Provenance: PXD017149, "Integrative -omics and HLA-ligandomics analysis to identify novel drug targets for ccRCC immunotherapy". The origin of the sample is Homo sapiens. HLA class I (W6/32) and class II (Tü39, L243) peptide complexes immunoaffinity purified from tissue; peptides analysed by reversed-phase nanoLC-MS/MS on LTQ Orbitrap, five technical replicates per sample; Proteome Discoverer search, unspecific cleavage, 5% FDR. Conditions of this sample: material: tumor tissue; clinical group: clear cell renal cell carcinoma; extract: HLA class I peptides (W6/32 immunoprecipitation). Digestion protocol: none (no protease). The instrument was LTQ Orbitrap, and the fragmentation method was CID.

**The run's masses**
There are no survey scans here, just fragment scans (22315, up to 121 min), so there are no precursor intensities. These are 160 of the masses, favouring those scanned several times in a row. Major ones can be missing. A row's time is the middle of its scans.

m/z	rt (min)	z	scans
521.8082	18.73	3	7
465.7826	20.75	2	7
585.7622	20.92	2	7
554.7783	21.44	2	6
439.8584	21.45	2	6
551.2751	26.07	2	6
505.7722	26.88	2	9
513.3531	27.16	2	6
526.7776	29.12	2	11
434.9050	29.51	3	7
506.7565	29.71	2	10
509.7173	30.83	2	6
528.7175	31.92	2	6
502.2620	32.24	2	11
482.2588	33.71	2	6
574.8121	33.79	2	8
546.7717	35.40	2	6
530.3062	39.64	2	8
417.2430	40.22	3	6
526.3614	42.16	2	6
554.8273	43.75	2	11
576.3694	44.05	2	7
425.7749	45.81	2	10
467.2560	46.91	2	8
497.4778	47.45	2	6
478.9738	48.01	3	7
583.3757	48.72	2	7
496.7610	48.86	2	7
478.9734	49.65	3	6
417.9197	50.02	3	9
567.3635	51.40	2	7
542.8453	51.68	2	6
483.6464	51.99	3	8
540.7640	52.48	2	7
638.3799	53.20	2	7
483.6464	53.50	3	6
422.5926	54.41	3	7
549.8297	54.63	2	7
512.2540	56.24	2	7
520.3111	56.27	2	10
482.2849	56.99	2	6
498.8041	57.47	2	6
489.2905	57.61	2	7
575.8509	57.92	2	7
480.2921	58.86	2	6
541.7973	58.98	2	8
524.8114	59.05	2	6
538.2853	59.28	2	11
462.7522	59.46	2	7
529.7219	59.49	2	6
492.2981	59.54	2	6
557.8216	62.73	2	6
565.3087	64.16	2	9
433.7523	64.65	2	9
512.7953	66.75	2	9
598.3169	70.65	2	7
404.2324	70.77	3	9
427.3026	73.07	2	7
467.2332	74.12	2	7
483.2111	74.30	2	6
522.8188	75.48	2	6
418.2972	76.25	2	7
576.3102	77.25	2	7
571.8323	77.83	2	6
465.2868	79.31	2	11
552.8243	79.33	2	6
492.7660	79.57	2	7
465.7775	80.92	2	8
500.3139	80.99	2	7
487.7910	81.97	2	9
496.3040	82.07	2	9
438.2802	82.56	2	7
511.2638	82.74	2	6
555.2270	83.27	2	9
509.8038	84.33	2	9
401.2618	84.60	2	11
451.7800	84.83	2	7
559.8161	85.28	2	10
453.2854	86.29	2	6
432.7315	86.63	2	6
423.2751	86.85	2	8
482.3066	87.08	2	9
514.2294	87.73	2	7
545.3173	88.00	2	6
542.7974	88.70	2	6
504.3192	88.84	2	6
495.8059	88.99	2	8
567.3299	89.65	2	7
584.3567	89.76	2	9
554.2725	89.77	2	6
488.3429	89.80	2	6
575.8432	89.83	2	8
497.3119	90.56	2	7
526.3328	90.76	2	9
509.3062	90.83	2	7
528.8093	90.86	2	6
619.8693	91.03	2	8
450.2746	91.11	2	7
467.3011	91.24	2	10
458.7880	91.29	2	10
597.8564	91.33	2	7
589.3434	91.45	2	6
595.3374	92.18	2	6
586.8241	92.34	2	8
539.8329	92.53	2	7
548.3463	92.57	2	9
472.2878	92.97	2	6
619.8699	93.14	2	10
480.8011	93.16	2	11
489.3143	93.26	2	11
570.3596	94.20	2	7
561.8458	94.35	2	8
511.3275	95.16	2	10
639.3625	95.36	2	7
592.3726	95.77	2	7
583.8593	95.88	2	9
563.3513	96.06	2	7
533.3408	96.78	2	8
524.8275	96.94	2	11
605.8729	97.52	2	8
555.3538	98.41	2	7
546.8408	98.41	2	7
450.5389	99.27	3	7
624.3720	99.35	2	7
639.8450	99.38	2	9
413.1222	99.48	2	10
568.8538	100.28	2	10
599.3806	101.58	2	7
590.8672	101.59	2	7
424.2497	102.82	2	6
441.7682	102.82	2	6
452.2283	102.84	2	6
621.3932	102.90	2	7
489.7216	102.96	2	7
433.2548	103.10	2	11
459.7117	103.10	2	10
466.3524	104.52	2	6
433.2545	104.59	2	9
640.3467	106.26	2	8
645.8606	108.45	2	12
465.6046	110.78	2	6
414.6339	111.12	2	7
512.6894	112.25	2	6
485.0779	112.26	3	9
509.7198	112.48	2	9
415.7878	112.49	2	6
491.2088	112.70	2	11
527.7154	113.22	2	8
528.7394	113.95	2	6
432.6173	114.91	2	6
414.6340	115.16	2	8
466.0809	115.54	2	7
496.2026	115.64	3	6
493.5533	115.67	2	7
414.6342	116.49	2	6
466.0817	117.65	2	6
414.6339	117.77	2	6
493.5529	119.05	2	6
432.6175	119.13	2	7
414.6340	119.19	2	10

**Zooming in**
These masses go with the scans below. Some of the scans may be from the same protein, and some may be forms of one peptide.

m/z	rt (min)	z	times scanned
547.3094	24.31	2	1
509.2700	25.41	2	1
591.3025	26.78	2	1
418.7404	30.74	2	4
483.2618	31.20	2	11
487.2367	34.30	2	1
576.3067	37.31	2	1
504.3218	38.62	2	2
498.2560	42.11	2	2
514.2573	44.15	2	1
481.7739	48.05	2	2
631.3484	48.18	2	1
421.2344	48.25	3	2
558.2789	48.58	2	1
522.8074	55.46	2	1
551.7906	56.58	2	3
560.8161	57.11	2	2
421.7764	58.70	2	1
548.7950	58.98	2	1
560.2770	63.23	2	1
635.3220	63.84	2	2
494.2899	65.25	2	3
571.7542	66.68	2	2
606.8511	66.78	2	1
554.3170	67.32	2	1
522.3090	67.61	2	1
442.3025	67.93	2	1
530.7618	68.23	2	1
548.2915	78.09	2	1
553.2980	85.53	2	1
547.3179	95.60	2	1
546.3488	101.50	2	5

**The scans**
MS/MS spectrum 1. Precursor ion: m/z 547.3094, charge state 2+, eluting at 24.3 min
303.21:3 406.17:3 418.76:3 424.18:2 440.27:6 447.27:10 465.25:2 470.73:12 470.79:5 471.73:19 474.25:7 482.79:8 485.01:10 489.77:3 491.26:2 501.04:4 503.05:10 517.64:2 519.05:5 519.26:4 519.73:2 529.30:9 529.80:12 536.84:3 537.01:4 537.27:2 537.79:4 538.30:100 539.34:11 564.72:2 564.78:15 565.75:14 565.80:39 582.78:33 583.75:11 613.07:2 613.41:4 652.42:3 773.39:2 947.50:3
Assigned peaks:
303.21: y2 +RK
440.27: y3 +H
539.34: y4 +V
652.42: y5 +I
418.76: y7^2+ +PS
447.27: y8^2+ +G
482.79: y9^2+ +A
947.50: b9
474.25: b9^2+
424.18: b5-18
537.27: b6-18
773.39: b8-18
465.25: b9-18^2+
538.30: parent-18^2+
Top hit: EAGPSIVHRK (99%)
Protein: Actin, alpha cardiac muscle 1 (ACTC1, P68032) (or a close relative)

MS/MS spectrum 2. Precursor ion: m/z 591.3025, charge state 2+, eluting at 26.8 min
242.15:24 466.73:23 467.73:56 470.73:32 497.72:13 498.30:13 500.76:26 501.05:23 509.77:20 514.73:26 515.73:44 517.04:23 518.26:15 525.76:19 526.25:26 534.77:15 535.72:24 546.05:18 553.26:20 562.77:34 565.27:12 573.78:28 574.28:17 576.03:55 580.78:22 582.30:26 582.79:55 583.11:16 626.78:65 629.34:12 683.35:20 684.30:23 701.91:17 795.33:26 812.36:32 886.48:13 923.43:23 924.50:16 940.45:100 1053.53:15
Assigned peaks:
553.26: y4
684.30: y5 +M
812.36: y6 +Q
940.45: y7 +K
470.73: y7^2+
242.15: b2 +IQ
498.30: b4 +KQ
629.34: b5 +M
886.48: b7 +KE
500.76: b8^2+ +N
795.33: y6-17
923.43: y7-17
526.25: y8-17^2+
582.30: parent-18^2+
582.79: parent-17^2+
Top hit: IQKQMKENY (99%)
Protein: Septin-4 (SEPTIN4, O43236)

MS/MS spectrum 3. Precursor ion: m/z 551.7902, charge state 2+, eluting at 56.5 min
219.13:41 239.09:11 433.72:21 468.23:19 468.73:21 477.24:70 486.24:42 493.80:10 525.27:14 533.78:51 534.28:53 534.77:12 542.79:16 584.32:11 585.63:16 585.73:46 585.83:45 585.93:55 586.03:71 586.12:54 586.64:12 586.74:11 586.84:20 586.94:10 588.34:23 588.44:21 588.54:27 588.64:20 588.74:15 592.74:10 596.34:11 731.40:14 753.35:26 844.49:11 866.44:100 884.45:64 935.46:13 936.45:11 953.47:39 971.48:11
Assigned peaks:
219.13: y2 +SL
731.40: y6
844.49: y7 +I
884.45: b7
971.48: b8 +S
486.24: b8^2+
753.35: b6-18
866.44: b7-18
433.72: b7-18^2+
953.47: b8-18
477.24: b8-18^2+
542.79: parent-18^2+
Top hit: EEIRENLSL (99%)
Protein: Endothelial PAS domain-containing protein 1 (EPAS1, Q99814)

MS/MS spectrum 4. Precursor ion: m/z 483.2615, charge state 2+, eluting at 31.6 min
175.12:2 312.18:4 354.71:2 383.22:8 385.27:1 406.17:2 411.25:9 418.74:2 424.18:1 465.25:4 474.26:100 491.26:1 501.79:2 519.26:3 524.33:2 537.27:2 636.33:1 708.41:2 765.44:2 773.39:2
Relative to scan 1, this peptide measures about 128.10 Da lighter. Shifted by that mass, divided by the ion's charge: that scan's y2 to 175.12 (y1 here), y3 to 312.18 (y2 here), y4 to 411.25 (y3 here), y5 to 524.33 (y4 here), y7^2+ to 354.71 (y6^2+ here).
Assigned peaks:
175.12: y1 +R
312.18: y2 +H
411.25: y3 +V
524.33: y4 +I
708.41: y6 +PS
354.71: y6^2+
765.44: y7 +G
383.22: y7^2+
418.74: y8^2+ +A
424.18: b5-18
537.27: b6-18
636.33: b7-18
773.39: b8-18
474.26: parent-18^2+
Top hit: EAGPSIVHR (99%)
Protein: Actin, alpha cardiac muscle 1 (ACTC1, P68032) (or a close relative)

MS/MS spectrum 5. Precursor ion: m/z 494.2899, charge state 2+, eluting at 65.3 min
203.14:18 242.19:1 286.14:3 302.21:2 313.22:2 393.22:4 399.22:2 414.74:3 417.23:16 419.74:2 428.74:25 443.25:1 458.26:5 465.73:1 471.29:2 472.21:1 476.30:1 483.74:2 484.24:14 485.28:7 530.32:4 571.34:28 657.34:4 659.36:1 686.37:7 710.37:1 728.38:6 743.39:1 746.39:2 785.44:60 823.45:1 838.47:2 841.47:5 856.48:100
Assigned peaks:
203.14: y2 +AL
302.21: y3 +V
417.23: y4 +D
530.32: y5 +I
659.36: y6 +E
746.39: y7 +S
242.19: b2 +KL
458.26: b4 +SE
571.34: b5 +I
686.37: b6 +D
785.44: b7 +V
393.22: b7^2+
856.48: b8 +A
428.74: b8^2+
399.22: y4-18
728.38: y7-18
841.47: y8-18
838.47: b8-18
419.74: b8-18^2+
485.28: parent-18^2+
286.14: internal DVA
443.25: internal LSEI
Top hit: KLSEIDVAL (99%)
Protein: EF-hand domain-containing protein D1 (EFHD1, Q9BUP0)

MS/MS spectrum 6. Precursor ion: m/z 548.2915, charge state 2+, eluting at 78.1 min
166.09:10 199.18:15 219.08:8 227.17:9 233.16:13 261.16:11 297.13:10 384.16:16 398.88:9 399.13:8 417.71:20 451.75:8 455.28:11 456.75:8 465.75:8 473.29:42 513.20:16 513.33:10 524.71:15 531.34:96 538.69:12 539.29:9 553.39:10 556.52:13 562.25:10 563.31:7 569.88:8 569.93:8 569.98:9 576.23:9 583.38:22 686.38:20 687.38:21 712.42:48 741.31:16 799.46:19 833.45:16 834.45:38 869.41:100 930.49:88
Assigned peaks:
166.09: y1 +F
297.13: y2 +M
384.16: y3 +S
513.20: y4 +E
741.31: y6 +DL
869.41: y7 +K
227.17: b2 +LI
583.38: b5 +KDL
712.42: b6 +E
799.46: b7 +S
930.49: b8 +M
465.75: b8^2+
456.75: b8-18^2+
199.18: a2
539.29: parent-18^2+
219.08: internal SM
Top hit: LIKDLESMF (99%)
Protein: EF-hand domain-containing protein D1 (EFHD1, Q9BUP0)

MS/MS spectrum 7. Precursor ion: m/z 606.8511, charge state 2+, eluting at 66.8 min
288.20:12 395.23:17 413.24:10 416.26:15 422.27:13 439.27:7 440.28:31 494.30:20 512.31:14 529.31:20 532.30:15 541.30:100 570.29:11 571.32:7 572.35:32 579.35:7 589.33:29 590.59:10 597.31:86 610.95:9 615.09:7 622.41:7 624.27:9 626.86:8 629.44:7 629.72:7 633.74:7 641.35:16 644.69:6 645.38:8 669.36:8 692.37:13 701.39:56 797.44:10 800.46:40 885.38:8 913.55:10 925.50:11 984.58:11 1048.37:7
Assigned peaks:
288.20: y2 +RL
416.26: y3 +Q
572.35: y5 +GV
701.39: y6 +E
800.46: y7 +V
913.55: y8 +L
984.58: y9 +A
413.24: b4
512.31: b5 +V
641.35: b6 +E
797.44: b8 +GV
925.50: b9 +Q
541.30: b10^2+ +R
395.23: b4-18
494.30: b5-18
532.30: b10-18^2+
Top hit: EVALVEGVQRL (99%)
Protein: Phospholipid-transporting ATPase IH (ATP11A, P98196)

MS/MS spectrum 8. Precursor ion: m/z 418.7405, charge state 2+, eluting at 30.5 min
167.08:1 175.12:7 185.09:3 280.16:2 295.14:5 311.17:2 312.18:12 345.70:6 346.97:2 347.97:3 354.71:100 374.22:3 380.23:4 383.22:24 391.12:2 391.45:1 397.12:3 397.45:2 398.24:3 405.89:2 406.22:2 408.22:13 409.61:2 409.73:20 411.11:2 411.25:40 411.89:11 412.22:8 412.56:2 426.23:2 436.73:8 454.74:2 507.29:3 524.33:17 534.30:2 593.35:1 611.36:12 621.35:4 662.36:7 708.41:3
Compared with scan 4, the neutral mass is about 129.04 Da lighter. Shared peaks include that scan's y1, y2, y3, y4, y6, y6^2+ and y7^2+.
Assigned peaks:
175.12: y1 +R
312.18: y2 +H
411.25: y3 +V
524.33: y4 +I
611.36: y5 +S
708.41: y6 +P
354.71: y6^2+
383.22: y7^2+ +G
426.23: b5
662.36: b7 +VH
593.35: y5-18
345.70: y6-18^2+
374.22: y7-18^2+
295.14: b4-18
408.22: b5-18
507.29: b6-18
398.24: a5
409.73: parent-18^2+
167.08: internal PS-18
185.09: internal PS
534.30: internal PSIVH
Top hit: AGPSIVHR (99%)
Protein: Actin, alpha cardiac muscle 1 (ACTC1, P68032) (or a close relative)

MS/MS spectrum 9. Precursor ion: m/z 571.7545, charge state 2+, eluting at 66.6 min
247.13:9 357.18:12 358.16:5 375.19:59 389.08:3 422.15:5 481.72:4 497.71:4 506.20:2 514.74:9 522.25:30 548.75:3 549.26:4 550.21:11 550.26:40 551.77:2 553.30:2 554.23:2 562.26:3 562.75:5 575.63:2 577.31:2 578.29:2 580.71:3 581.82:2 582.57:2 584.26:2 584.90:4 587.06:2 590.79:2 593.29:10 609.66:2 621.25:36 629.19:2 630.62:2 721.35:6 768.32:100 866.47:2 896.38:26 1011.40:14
Assigned peaks:
247.13: y2 +DL
375.19: y3 +Q
522.25: y4 +F
593.29: y5 +A
721.35: y6 +Q
422.15: b3 +YEE
550.21: b4 +Q
621.25: b5 +A
768.32: b6 +F
896.38: b7 +Q
1011.40: b8 +D
357.18: y3-18
358.16: y3-17
562.75: parent-18^2+
Top hit: YEEQAFQDL (99%)
Protein: Endothelial PAS domain-containing protein 1 (EPAS1, Q99814)

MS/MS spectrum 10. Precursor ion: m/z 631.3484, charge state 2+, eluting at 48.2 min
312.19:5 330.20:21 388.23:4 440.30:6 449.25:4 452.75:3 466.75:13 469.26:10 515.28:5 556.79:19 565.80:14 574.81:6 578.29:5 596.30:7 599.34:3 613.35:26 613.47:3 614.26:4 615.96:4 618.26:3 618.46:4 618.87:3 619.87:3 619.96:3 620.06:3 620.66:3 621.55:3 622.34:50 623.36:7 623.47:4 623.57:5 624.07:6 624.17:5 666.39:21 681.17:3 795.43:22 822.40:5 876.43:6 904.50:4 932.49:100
Assigned peaks:
330.20: y3 +PTL
596.30: y5 +EH
822.40: y7 +PE
574.81: y10^2+ +RVA
440.30: b4
666.39: b6 +PE
795.43: b7 +E
932.49: b8 +H
466.75: b8^2+
515.28: b9^2+ +P
565.80: b10^2+ +T
312.19: y3-18
449.25: y4-18
578.29: y5-18
556.79: b10-18^2+
904.50: a8
622.34: parent-18^2+
Top hit: LRVAPEEHPTL (99%)
Protein: Actin, alpha cardiac muscle 1 (ACTC1, P68032) (or a close relative)

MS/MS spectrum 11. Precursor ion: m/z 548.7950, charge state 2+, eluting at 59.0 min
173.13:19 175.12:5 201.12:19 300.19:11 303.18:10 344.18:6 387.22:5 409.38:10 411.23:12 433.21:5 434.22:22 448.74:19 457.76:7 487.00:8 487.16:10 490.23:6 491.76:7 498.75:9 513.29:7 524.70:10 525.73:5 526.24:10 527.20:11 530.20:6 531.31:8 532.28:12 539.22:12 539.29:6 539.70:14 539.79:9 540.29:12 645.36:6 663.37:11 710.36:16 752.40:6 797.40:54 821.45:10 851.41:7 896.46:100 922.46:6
Assigned peaks:
175.12: y1 +R
303.18: y2 +Q
434.22: y3 +M
710.36: y5 +YI
797.40: y6 +S
896.46: y7 +V
448.74: y7^2+
201.12: b2 +TV
300.19: b3 +V
387.22: b4 +S
663.37: b6 +YI
922.46: b8 +MQ
532.28: b5-18
645.36: b6-18
173.13: a2
539.79: parent-18^2+
Top hit: TVVSYIMQR (99%)
Protein: Serine incorporator 3 (SERINC3, Q13530)

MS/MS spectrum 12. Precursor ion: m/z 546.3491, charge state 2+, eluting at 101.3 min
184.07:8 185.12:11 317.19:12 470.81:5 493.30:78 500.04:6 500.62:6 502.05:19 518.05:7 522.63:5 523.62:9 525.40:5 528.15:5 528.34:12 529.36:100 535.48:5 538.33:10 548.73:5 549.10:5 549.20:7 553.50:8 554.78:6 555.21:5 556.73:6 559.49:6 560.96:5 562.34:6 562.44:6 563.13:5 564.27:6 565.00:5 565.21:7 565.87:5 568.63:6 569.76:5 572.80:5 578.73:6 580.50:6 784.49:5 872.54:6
Assigned peaks: no ion series assigned
Top hit: not identified

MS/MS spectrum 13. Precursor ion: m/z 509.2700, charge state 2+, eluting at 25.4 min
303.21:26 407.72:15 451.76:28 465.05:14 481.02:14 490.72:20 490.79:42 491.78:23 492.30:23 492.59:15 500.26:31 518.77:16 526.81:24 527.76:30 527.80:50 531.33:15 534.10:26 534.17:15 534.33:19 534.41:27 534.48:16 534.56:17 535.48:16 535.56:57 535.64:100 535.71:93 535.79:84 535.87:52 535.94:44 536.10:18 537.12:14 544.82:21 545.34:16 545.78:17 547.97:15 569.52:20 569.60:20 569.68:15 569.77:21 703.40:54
Assigned peaks:
303.21: y2 +KR
545.34: y4 +IE
703.40: y6 +SA
451.76: y8^2+ +AQ
407.72: y7-17^2+
500.26: parent-18^2+
Top hit: DAQSAIEKR (90%)
Protein: Son of sevenless homolog 1 (SOS1, Q07889) (or a close relative)

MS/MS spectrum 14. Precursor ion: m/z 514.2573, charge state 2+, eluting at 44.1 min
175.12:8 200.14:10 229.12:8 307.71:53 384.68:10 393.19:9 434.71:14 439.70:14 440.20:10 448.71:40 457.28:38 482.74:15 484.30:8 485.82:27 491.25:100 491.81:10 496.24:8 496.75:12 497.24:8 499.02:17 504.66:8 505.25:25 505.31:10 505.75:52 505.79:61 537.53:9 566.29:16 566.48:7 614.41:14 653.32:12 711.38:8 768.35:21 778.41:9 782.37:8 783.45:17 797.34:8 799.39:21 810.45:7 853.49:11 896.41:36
Assigned peaks:
799.39: y7
229.12: b2 +VE
566.29: b5 +SHL
653.32: b6 +S
768.35: b7 +D
384.68: b7^2+
896.41: b8 +Q
448.71: b8^2+
782.37: y7-17
439.70: b8-18^2+
440.20: b8-17^2+
505.25: parent-18^2+
505.75: parent-17^2+
Top hit: VESHLSDQL (99%)
Protein: ER membrane protein complex subunit 10 (EMC10, Q5UCC4)

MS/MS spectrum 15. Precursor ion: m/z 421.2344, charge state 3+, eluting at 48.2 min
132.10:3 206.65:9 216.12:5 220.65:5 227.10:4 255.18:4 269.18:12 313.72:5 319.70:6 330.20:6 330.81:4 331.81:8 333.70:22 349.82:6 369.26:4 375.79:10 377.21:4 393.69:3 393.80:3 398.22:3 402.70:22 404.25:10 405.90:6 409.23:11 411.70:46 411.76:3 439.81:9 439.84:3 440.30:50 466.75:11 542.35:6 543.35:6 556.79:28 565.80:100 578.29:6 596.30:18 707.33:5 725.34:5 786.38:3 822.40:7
The same neutral mass as scan 10, at another charge and at about the same time. The peaks in common include that scan's b4, b8^2+, b10^2+, y3, y5 and y7.
Assigned peaks:
132.10: y1 +L
330.20: y3 +PT
596.30: y5 +EH
725.34: y6 +E
822.40: y7 +P
411.70: y7^2+
369.26: b3 +LRV
440.30: b4 +A
220.65: b4^2+
269.18: b5^2+ +P
333.70: b6^2+ +E
398.22: b7^2+ +E
466.75: b8^2+ +H
565.80: b10^2+ +PT
578.29: y5-18
707.33: y6-18
402.70: y7-18^2+
556.79: b10-18^2+
227.10: internal PE
Top hit: LRVAPEEHPTL (99%)
Protein: Actin, alpha cardiac muscle 1 (ACTC1, P68032) (or a close relative)

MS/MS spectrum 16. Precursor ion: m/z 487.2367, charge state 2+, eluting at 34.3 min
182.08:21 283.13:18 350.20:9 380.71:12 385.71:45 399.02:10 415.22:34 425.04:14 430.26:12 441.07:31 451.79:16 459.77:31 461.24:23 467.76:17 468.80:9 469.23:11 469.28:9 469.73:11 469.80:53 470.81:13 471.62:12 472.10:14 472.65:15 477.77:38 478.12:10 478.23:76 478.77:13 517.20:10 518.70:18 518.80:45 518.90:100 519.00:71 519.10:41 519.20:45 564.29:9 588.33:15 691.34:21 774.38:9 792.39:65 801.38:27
Assigned peaks:
182.08: y1 +Y
283.13: y2 +T
801.38: y7
588.33: b6
691.34: b7 +C
792.39: b8 +T
469.28: b5-18
774.38: b8-18
478.23: parent-18^2+
Top hit: TAKSVTCTY (99%)
Protein: Cellular tumor antigen p53 (TP53, P04637)

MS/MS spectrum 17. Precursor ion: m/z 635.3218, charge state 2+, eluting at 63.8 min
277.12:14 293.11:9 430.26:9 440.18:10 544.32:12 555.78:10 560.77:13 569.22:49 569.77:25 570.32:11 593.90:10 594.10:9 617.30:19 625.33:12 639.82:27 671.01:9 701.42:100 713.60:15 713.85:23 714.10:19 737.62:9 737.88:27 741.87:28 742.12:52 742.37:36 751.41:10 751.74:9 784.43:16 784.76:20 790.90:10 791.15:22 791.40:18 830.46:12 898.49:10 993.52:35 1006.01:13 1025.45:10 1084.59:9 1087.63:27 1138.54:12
Assigned peaks:
701.42: y7
830.46: y8 +E
993.52: y9 +Y
277.12: b2 +FE
440.18: b3 +Y
569.22: b4 +E
1025.45: b9
1138.54: b10 +I
569.77: b10^2+
560.77: b10-18^2+
570.32: internal PGKSSI
Top hit: FEYEPGKSSIL (99%)
Protein: Sorbin and SH3 domain-containing protein 2 (SORBS2, O94875)

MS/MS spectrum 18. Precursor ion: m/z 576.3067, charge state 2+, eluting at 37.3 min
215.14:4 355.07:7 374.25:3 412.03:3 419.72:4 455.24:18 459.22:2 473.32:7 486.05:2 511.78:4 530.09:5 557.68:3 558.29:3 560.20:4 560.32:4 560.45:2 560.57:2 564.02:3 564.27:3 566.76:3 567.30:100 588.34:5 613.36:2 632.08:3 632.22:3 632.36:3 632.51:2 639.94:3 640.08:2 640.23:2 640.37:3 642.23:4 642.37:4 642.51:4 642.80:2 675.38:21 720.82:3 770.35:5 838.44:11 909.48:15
Assigned peaks:
374.25: y3 +AKR
473.32: y4 +V
588.34: y5 +D
675.38: y6 +S
838.44: y7 +Y
419.72: y7^2+
909.48: y8 +A
455.24: y8^2+
511.78: y9^2+ +I
459.22: b4-18
215.14: a2
567.30: parent-18^2+
Top hit: EIAYSDVAKR (99%)
Protein: Chloride intracellular channel protein 4 (CLIC4, Q9Y696)

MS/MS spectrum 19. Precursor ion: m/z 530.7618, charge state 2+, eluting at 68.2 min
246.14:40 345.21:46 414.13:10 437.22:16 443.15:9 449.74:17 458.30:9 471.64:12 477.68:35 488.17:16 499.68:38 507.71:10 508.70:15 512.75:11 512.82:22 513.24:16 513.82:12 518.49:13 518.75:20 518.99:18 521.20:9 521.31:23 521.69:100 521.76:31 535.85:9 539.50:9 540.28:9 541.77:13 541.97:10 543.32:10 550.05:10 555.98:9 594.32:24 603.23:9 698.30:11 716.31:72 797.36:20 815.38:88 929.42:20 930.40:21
Assigned peaks:
246.14: y2 +NL
345.21: y3 +V
458.30: y4 +L
603.23: b5
716.31: b6 +L
815.38: b7 +V
929.42: b8 +N
698.30: b6-18
797.36: b7-18
521.76: parent-18^2+
Top hit: EEDQTLVNL (99%)
Protein: Heterogeneous nuclear ribonucleoprotein U-like protein 2 (HNRNPUL2, Q1KMD3)

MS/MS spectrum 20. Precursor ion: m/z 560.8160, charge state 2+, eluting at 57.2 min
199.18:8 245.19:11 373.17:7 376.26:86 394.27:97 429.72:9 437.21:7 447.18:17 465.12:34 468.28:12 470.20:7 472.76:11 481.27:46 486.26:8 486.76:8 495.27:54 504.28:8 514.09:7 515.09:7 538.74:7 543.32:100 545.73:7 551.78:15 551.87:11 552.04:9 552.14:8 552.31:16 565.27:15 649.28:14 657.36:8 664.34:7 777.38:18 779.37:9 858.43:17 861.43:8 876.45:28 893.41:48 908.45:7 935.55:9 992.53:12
Assigned peaks:
245.19: y2 +IL
992.53: y8
373.17: b3 +KED
649.28: b5 +FE
777.38: b6 +K
876.45: b7 +V
495.27: b8^2+ +I
858.43: b7-18
429.72: b7-18^2+
486.26: b8-18^2+
486.76: b8-17^2+
552.31: parent-17^2+
504.28: internal FEKV
Top hit: KEDFEKVIL (99%)
Protein: Bifunctional glutamate/proline--tRNA ligase (EPRS1, P07814)

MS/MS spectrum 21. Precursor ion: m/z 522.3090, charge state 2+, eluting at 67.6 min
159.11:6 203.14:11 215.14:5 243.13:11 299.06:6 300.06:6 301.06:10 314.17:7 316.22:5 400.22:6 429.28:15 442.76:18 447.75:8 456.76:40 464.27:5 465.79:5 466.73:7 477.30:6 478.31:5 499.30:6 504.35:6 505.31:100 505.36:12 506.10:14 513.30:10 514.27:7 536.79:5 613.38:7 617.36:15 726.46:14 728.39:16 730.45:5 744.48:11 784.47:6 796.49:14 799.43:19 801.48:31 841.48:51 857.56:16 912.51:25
Assigned peaks:
203.14: y2 +AL
316.22: y3 +L
801.48: y7
243.13: b2 +LE
728.39: b6
841.48: b7 +L
912.51: b8 +A
456.76: b8^2+
447.75: b8-18^2+
215.14: a2
513.30: parent-18^2+
Top hit: LESRELLAL (99%)
Protein: 60S ribosomal export protein NMD3 (NMD3, Q96D46)

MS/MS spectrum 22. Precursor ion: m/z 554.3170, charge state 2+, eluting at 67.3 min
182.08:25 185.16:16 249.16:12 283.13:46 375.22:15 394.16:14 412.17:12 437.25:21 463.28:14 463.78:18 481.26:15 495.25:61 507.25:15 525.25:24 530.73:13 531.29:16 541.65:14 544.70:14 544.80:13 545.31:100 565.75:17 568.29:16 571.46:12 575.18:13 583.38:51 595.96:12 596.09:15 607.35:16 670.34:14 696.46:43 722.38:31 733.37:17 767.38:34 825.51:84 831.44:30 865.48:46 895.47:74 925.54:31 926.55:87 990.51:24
Assigned peaks:
182.08: y1 +Y
283.13: y2 +T
412.17: y3 +E
525.25: y4 +L
767.38: y6 +IE
895.47: y7 +K
583.38: b5
696.46: b6 +L
825.51: b7 +E
926.55: b8 +T
463.78: b8^2+
394.16: y3-18
507.25: y4-18
185.16: a2
545.31: parent-18^2+
Top hit: VLKIELETY (99%)
Protein: Coiled-coil domain-containing protein 6 (CCDC6, Q16204)
Probably co-isolated: GLDVDGIYRV/2 at m/z 553.80, with y3 437.25, y5 607.35, b7 670.34, y6 722.38

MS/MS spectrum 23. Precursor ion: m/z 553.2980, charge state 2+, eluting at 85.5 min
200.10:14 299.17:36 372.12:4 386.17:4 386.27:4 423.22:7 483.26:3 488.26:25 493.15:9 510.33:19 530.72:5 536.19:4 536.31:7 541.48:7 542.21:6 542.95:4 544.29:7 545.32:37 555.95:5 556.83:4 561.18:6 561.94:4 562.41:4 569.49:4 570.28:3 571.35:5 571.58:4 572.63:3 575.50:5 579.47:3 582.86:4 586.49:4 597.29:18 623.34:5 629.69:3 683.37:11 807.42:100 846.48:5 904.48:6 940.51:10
Assigned peaks:
423.22: y4
536.31: y5 +L
623.34: y6 +S
807.42: y8 +PS
200.10: b2 +AQ
299.17: b3 +V
483.26: b5 +PS
570.28: b6 +S
683.37: b7 +L
940.51: b10 +GSL
544.29: parent-18^2+
Top hit: AQVPSSLGSLF (99%)
Protein: Armadillo repeat-containing X-linked protein 3 (ARMCX3, Q9UH62)

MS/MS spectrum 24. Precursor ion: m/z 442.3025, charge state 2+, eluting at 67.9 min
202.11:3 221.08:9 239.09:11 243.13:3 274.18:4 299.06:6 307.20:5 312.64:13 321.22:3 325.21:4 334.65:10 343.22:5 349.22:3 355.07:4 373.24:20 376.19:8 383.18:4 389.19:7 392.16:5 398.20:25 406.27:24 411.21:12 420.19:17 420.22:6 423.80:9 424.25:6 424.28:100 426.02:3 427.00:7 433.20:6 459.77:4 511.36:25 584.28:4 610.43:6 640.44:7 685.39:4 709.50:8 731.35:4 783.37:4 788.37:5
Assigned peaks:
274.18: y3 +VGV
373.24: y4 +V
511.36: b5
610.43: b6 +V
709.50: b7 +V
Top hit: KVLGIVVGV (90%)
Protein: CCR4-NOT transcription complex subunit 1 (CNOT1, A5YKK6)

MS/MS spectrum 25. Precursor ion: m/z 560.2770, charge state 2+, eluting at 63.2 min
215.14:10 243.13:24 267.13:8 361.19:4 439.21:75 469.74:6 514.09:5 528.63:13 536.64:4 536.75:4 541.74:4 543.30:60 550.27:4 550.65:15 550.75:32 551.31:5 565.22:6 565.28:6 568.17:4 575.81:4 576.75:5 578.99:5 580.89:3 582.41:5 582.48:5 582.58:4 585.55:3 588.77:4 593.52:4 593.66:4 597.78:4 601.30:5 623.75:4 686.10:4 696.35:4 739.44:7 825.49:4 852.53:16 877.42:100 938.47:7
Assigned peaks:
877.42: y7
439.21: y7^2+
243.13: b2 +IE
938.47: b8
469.74: b8^2+
215.14: a2
696.35: internal PNFHSL
Top hit: IEPNFHSLY (90%)
Protein: CCR4-NOT transcription complex subunit 1 (CNOT1, A5YKK6)

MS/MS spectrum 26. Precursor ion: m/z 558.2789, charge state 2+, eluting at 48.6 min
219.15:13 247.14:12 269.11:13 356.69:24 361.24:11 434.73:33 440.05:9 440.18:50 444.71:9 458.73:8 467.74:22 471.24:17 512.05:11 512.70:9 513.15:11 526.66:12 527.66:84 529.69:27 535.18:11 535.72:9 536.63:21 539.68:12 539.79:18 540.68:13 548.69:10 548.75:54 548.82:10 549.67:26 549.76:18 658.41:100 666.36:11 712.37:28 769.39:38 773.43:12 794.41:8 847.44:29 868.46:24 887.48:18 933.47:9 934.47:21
Assigned peaks:
269.11: y2 +SY
666.36: y5 +QRL
794.41: y6 +Q
471.24: y7^2+ +F
847.44: b7
934.47: b8 +S
467.74: b8^2+
458.73: b8-18^2+
549.76: parent-17^2+
Top hit: SSFQQRLSY (98%)
Protein: Protein DGCR6L (DGCR6L, Q9BY27) (or a close relative)

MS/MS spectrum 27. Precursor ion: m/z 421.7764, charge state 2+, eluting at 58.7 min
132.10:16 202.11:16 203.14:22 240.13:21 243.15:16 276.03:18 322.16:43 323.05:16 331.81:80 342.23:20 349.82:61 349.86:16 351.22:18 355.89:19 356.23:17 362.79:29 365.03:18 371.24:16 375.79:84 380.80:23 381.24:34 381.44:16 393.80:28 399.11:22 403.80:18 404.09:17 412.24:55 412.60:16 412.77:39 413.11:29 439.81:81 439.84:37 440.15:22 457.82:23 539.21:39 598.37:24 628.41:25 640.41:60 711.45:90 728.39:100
Assigned peaks:
132.10: y1 +L
203.14: y2 +A
628.41: y6
371.24: b3 +ITR
640.41: b6 +VGL
711.45: b7 +A
356.23: b7^2+
412.77: parent-18^2+
Top hit: ITRVGLAL (50%); or TIRNILL (30%); or LTRNLLL (15%)
More than one peptide fits the precursor and some of the fragments.
Protein: Adhesion G protein-coupled receptor E5 (ADGRE5, P48960), if the peptide is right

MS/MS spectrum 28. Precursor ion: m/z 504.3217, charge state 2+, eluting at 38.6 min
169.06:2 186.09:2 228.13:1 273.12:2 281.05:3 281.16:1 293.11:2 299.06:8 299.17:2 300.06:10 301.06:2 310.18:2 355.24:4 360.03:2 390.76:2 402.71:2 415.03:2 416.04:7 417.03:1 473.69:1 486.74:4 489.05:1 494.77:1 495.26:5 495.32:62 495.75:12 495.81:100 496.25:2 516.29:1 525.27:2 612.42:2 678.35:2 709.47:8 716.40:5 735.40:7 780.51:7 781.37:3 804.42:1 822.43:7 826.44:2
Assigned peaks:
612.42: y5
709.47: y6 +P
355.24: y6^2+
780.51: y7 +A
390.76: y7^2+
228.13: b2 +QV
299.17: b3 +A
281.16: b3-18
495.32: parent-18^2+
495.81: parent-17^2+
Top hit: QVAPPVLKR (90%)
Protein: ER membrane protein complex subunit 1 (EMC1, Q8N766)
Probably co-isolated: GQSPLSQKY/2 at m/z 504.26, with b2 186.09, b3 273.12, y2 310.18, y4 525.27, y6 735.40, y7 822.43, b8 826.44

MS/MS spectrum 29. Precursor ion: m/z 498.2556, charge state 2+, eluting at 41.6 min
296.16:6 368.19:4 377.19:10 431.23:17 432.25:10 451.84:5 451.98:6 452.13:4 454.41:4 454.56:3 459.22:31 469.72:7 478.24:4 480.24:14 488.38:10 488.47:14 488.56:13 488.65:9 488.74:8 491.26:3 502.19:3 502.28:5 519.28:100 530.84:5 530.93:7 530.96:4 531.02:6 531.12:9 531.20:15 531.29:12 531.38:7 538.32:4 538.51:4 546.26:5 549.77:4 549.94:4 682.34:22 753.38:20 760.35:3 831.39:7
Relative to scan 18, the neutral mass is about 156.10 Da lighter. Moved by the same mass, divided by the ion's charge: scan 18's y5 to 432.25 (y4 here), y6 to 519.28 (y5 here), y7 to 682.34 (y6 here), y8 to 753.38 (y7 here), y8^2+ to 377.19 (y7^2+ here).
Assigned peaks:
432.25: y4
519.28: y5 +S
682.34: y6 +Y
753.38: y7 +A
377.19: y7^2+
368.19: y7-18^2+
296.16: b3-18
459.22: b4-18
546.26: b5-18
760.35: b7-18
831.39: b8-18
Top hit: EIAYSDVAK (99%)
Protein: Chloride intracellular channel protein 4 (CLIC4, Q9Y696)

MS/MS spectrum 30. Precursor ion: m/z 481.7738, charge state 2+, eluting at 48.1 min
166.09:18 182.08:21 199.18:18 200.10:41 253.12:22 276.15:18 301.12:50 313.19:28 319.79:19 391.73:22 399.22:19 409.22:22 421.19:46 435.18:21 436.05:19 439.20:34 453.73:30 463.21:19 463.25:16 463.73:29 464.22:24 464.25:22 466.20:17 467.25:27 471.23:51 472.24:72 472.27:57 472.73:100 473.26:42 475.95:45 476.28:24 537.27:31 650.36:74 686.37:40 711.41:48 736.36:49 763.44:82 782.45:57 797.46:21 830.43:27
Assigned peaks:
166.09: y1 +F
253.12: y2 +S
409.22: y3 +R
537.27: y4 +Q
650.36: y5 +I
763.44: y6 +I
200.10: b2 +AQ
313.19: b3 +I
797.46: b7
473.26: parent-17^2+
Top hit: AQIIQRSF (99%)
Protein: RNA-binding protein 7 (RBM7, Q9Y580)

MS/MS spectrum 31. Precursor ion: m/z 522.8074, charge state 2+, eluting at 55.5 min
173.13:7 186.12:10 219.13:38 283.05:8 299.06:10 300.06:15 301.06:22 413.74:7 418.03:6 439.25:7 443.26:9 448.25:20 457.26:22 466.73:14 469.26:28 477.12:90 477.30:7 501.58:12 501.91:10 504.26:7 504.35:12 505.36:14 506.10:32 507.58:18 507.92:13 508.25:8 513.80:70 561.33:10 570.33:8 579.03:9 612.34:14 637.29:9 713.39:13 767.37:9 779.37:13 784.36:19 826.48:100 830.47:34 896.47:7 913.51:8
Assigned peaks:
219.13: y2 +SL
612.34: b5
713.39: b6 +T
826.48: b7 +I
413.74: b7^2+
913.51: b8 +S
457.26: b8^2+
896.47: b8-17
448.25: b8-18^2+
513.80: parent-18^2+
Top hit: VQRVETISL (98%)
Protein: Protein ECT2 (ECT2, Q9H8V3)

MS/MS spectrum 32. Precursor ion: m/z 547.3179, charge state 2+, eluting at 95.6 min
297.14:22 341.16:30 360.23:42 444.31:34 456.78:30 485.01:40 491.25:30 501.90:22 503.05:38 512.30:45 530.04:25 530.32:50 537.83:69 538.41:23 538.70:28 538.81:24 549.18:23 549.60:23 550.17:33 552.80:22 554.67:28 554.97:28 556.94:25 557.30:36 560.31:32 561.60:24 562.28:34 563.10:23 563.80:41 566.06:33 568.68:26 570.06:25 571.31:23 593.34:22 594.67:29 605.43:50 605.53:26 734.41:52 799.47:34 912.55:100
Assigned peaks:
734.41: y6
360.23: b3 +VLF
799.47: b7
912.55: b8 +L
538.81: parent-17^2+
Top hit: VLFPTQILY (90%)
Protein: Ceramide synthase 4 (CERS4, Q9HA82)

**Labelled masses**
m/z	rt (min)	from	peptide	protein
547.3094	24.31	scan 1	EAGPSIVHRK	ACTC1 (or a close relative)
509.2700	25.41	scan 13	DAQSAIEKR	SOS1 (or a close relative)
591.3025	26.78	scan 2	IQKQMKENY	SEPTIN4
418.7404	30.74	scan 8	AGPSIVHR	ACTC1 (or a close relative)
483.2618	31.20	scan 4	EAGPSIVHR	ACTC1 (or a close relative)
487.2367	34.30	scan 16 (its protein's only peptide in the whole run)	TAKSVTCTY	TP53 (rests on one peptide)
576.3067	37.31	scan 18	EIAYSDVAKR	CLIC4
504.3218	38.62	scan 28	QVAPPVLKR	EMC1
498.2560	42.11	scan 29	EIAYSDVAK	CLIC4
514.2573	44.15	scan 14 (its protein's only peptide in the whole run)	VESHLSDQL	EMC10 (rests on one peptide)
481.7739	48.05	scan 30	AQIIQRSF	RBM7
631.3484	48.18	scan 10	LRVAPEEHPTL	ACTC1 (or a close relative)
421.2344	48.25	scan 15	LRVAPEEHPTL	ACTC1 (or a close relative)
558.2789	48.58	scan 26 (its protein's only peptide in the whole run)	SSFQQRLSY	DGCR6L (or a close relative) (rests on one peptide)
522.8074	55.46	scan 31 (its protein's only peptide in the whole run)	VQRVETISL	ECT2 (rests on one peptide)
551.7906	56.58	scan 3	EEIRENLSL	EPAS1
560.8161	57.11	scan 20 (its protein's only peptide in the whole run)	KEDFEKVIL	EPRS1 (rests on one peptide)
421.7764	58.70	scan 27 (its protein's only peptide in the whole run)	ITRVGLAL (uncertain)	ADGRE5, if the peptide is right (rests on one peptide)
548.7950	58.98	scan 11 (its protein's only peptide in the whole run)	TVVSYIMQR	SERINC3 (rests on one peptide)
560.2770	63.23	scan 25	IEPNFHSLY	CNOT1
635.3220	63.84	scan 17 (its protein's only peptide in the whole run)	FEYEPGKSSIL	SORBS2 (rests on one peptide)
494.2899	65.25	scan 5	KLSEIDVAL	EFHD1
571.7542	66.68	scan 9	YEEQAFQDL	EPAS1
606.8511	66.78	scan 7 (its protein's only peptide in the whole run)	EVALVEGVQRL	ATP11A (rests on one peptide)
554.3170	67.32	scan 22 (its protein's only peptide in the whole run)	VLKIELETY	CCDC6 (rests on one peptide)
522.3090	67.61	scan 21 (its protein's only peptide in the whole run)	LESRELLAL	NMD3 (rests on one peptide)
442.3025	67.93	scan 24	KVLGIVVGV	CNOT1
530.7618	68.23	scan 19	EEDQTLVNL	HNRNPUL2
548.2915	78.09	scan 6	LIKDLESMF	EFHD1
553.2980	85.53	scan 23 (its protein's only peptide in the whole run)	AQVPSSLGSLF	ARMCX3 (rests on one peptide)
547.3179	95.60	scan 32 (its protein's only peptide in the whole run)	VLFPTQILY	CERS4 (rests on one peptide)
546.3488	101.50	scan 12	unknown	-

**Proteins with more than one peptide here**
- Scans 1, 4, 8, 10 and 15: 4 peptides of Actin, alpha cardiac muscle 1 (ACTC1, P68032). These scans cover residues 96-106 and 366-375 of its 377 residues. Each could also come from a close relative.
- Scans 3 and 9: 2 peptides of Endothelial PAS domain-containing protein 1 (EPAS1, Q99814). These scans cover residues 141-149 and 714-722 of its 870 residues.
- Scans 5 and 6: 2 peptides of EF-hand domain-containing protein D1 (EFHD1, Q9BUP0). These scans cover residues 91-99 and 174-182 of its 239 residues.
- Scans 18 and 29: 2 peptides of Chloride intracellular channel protein 4 (CLIC4, Q9Y696). These scans cover residues 241-250 of its 253 residues.
- Scans 24 and 25: 2 peptides of CCR4-NOT transcription complex subunit 1 (CNOT1, A5YKK6). These scans cover residues 1141-1149 and 1965-1973 of its 2376 residues.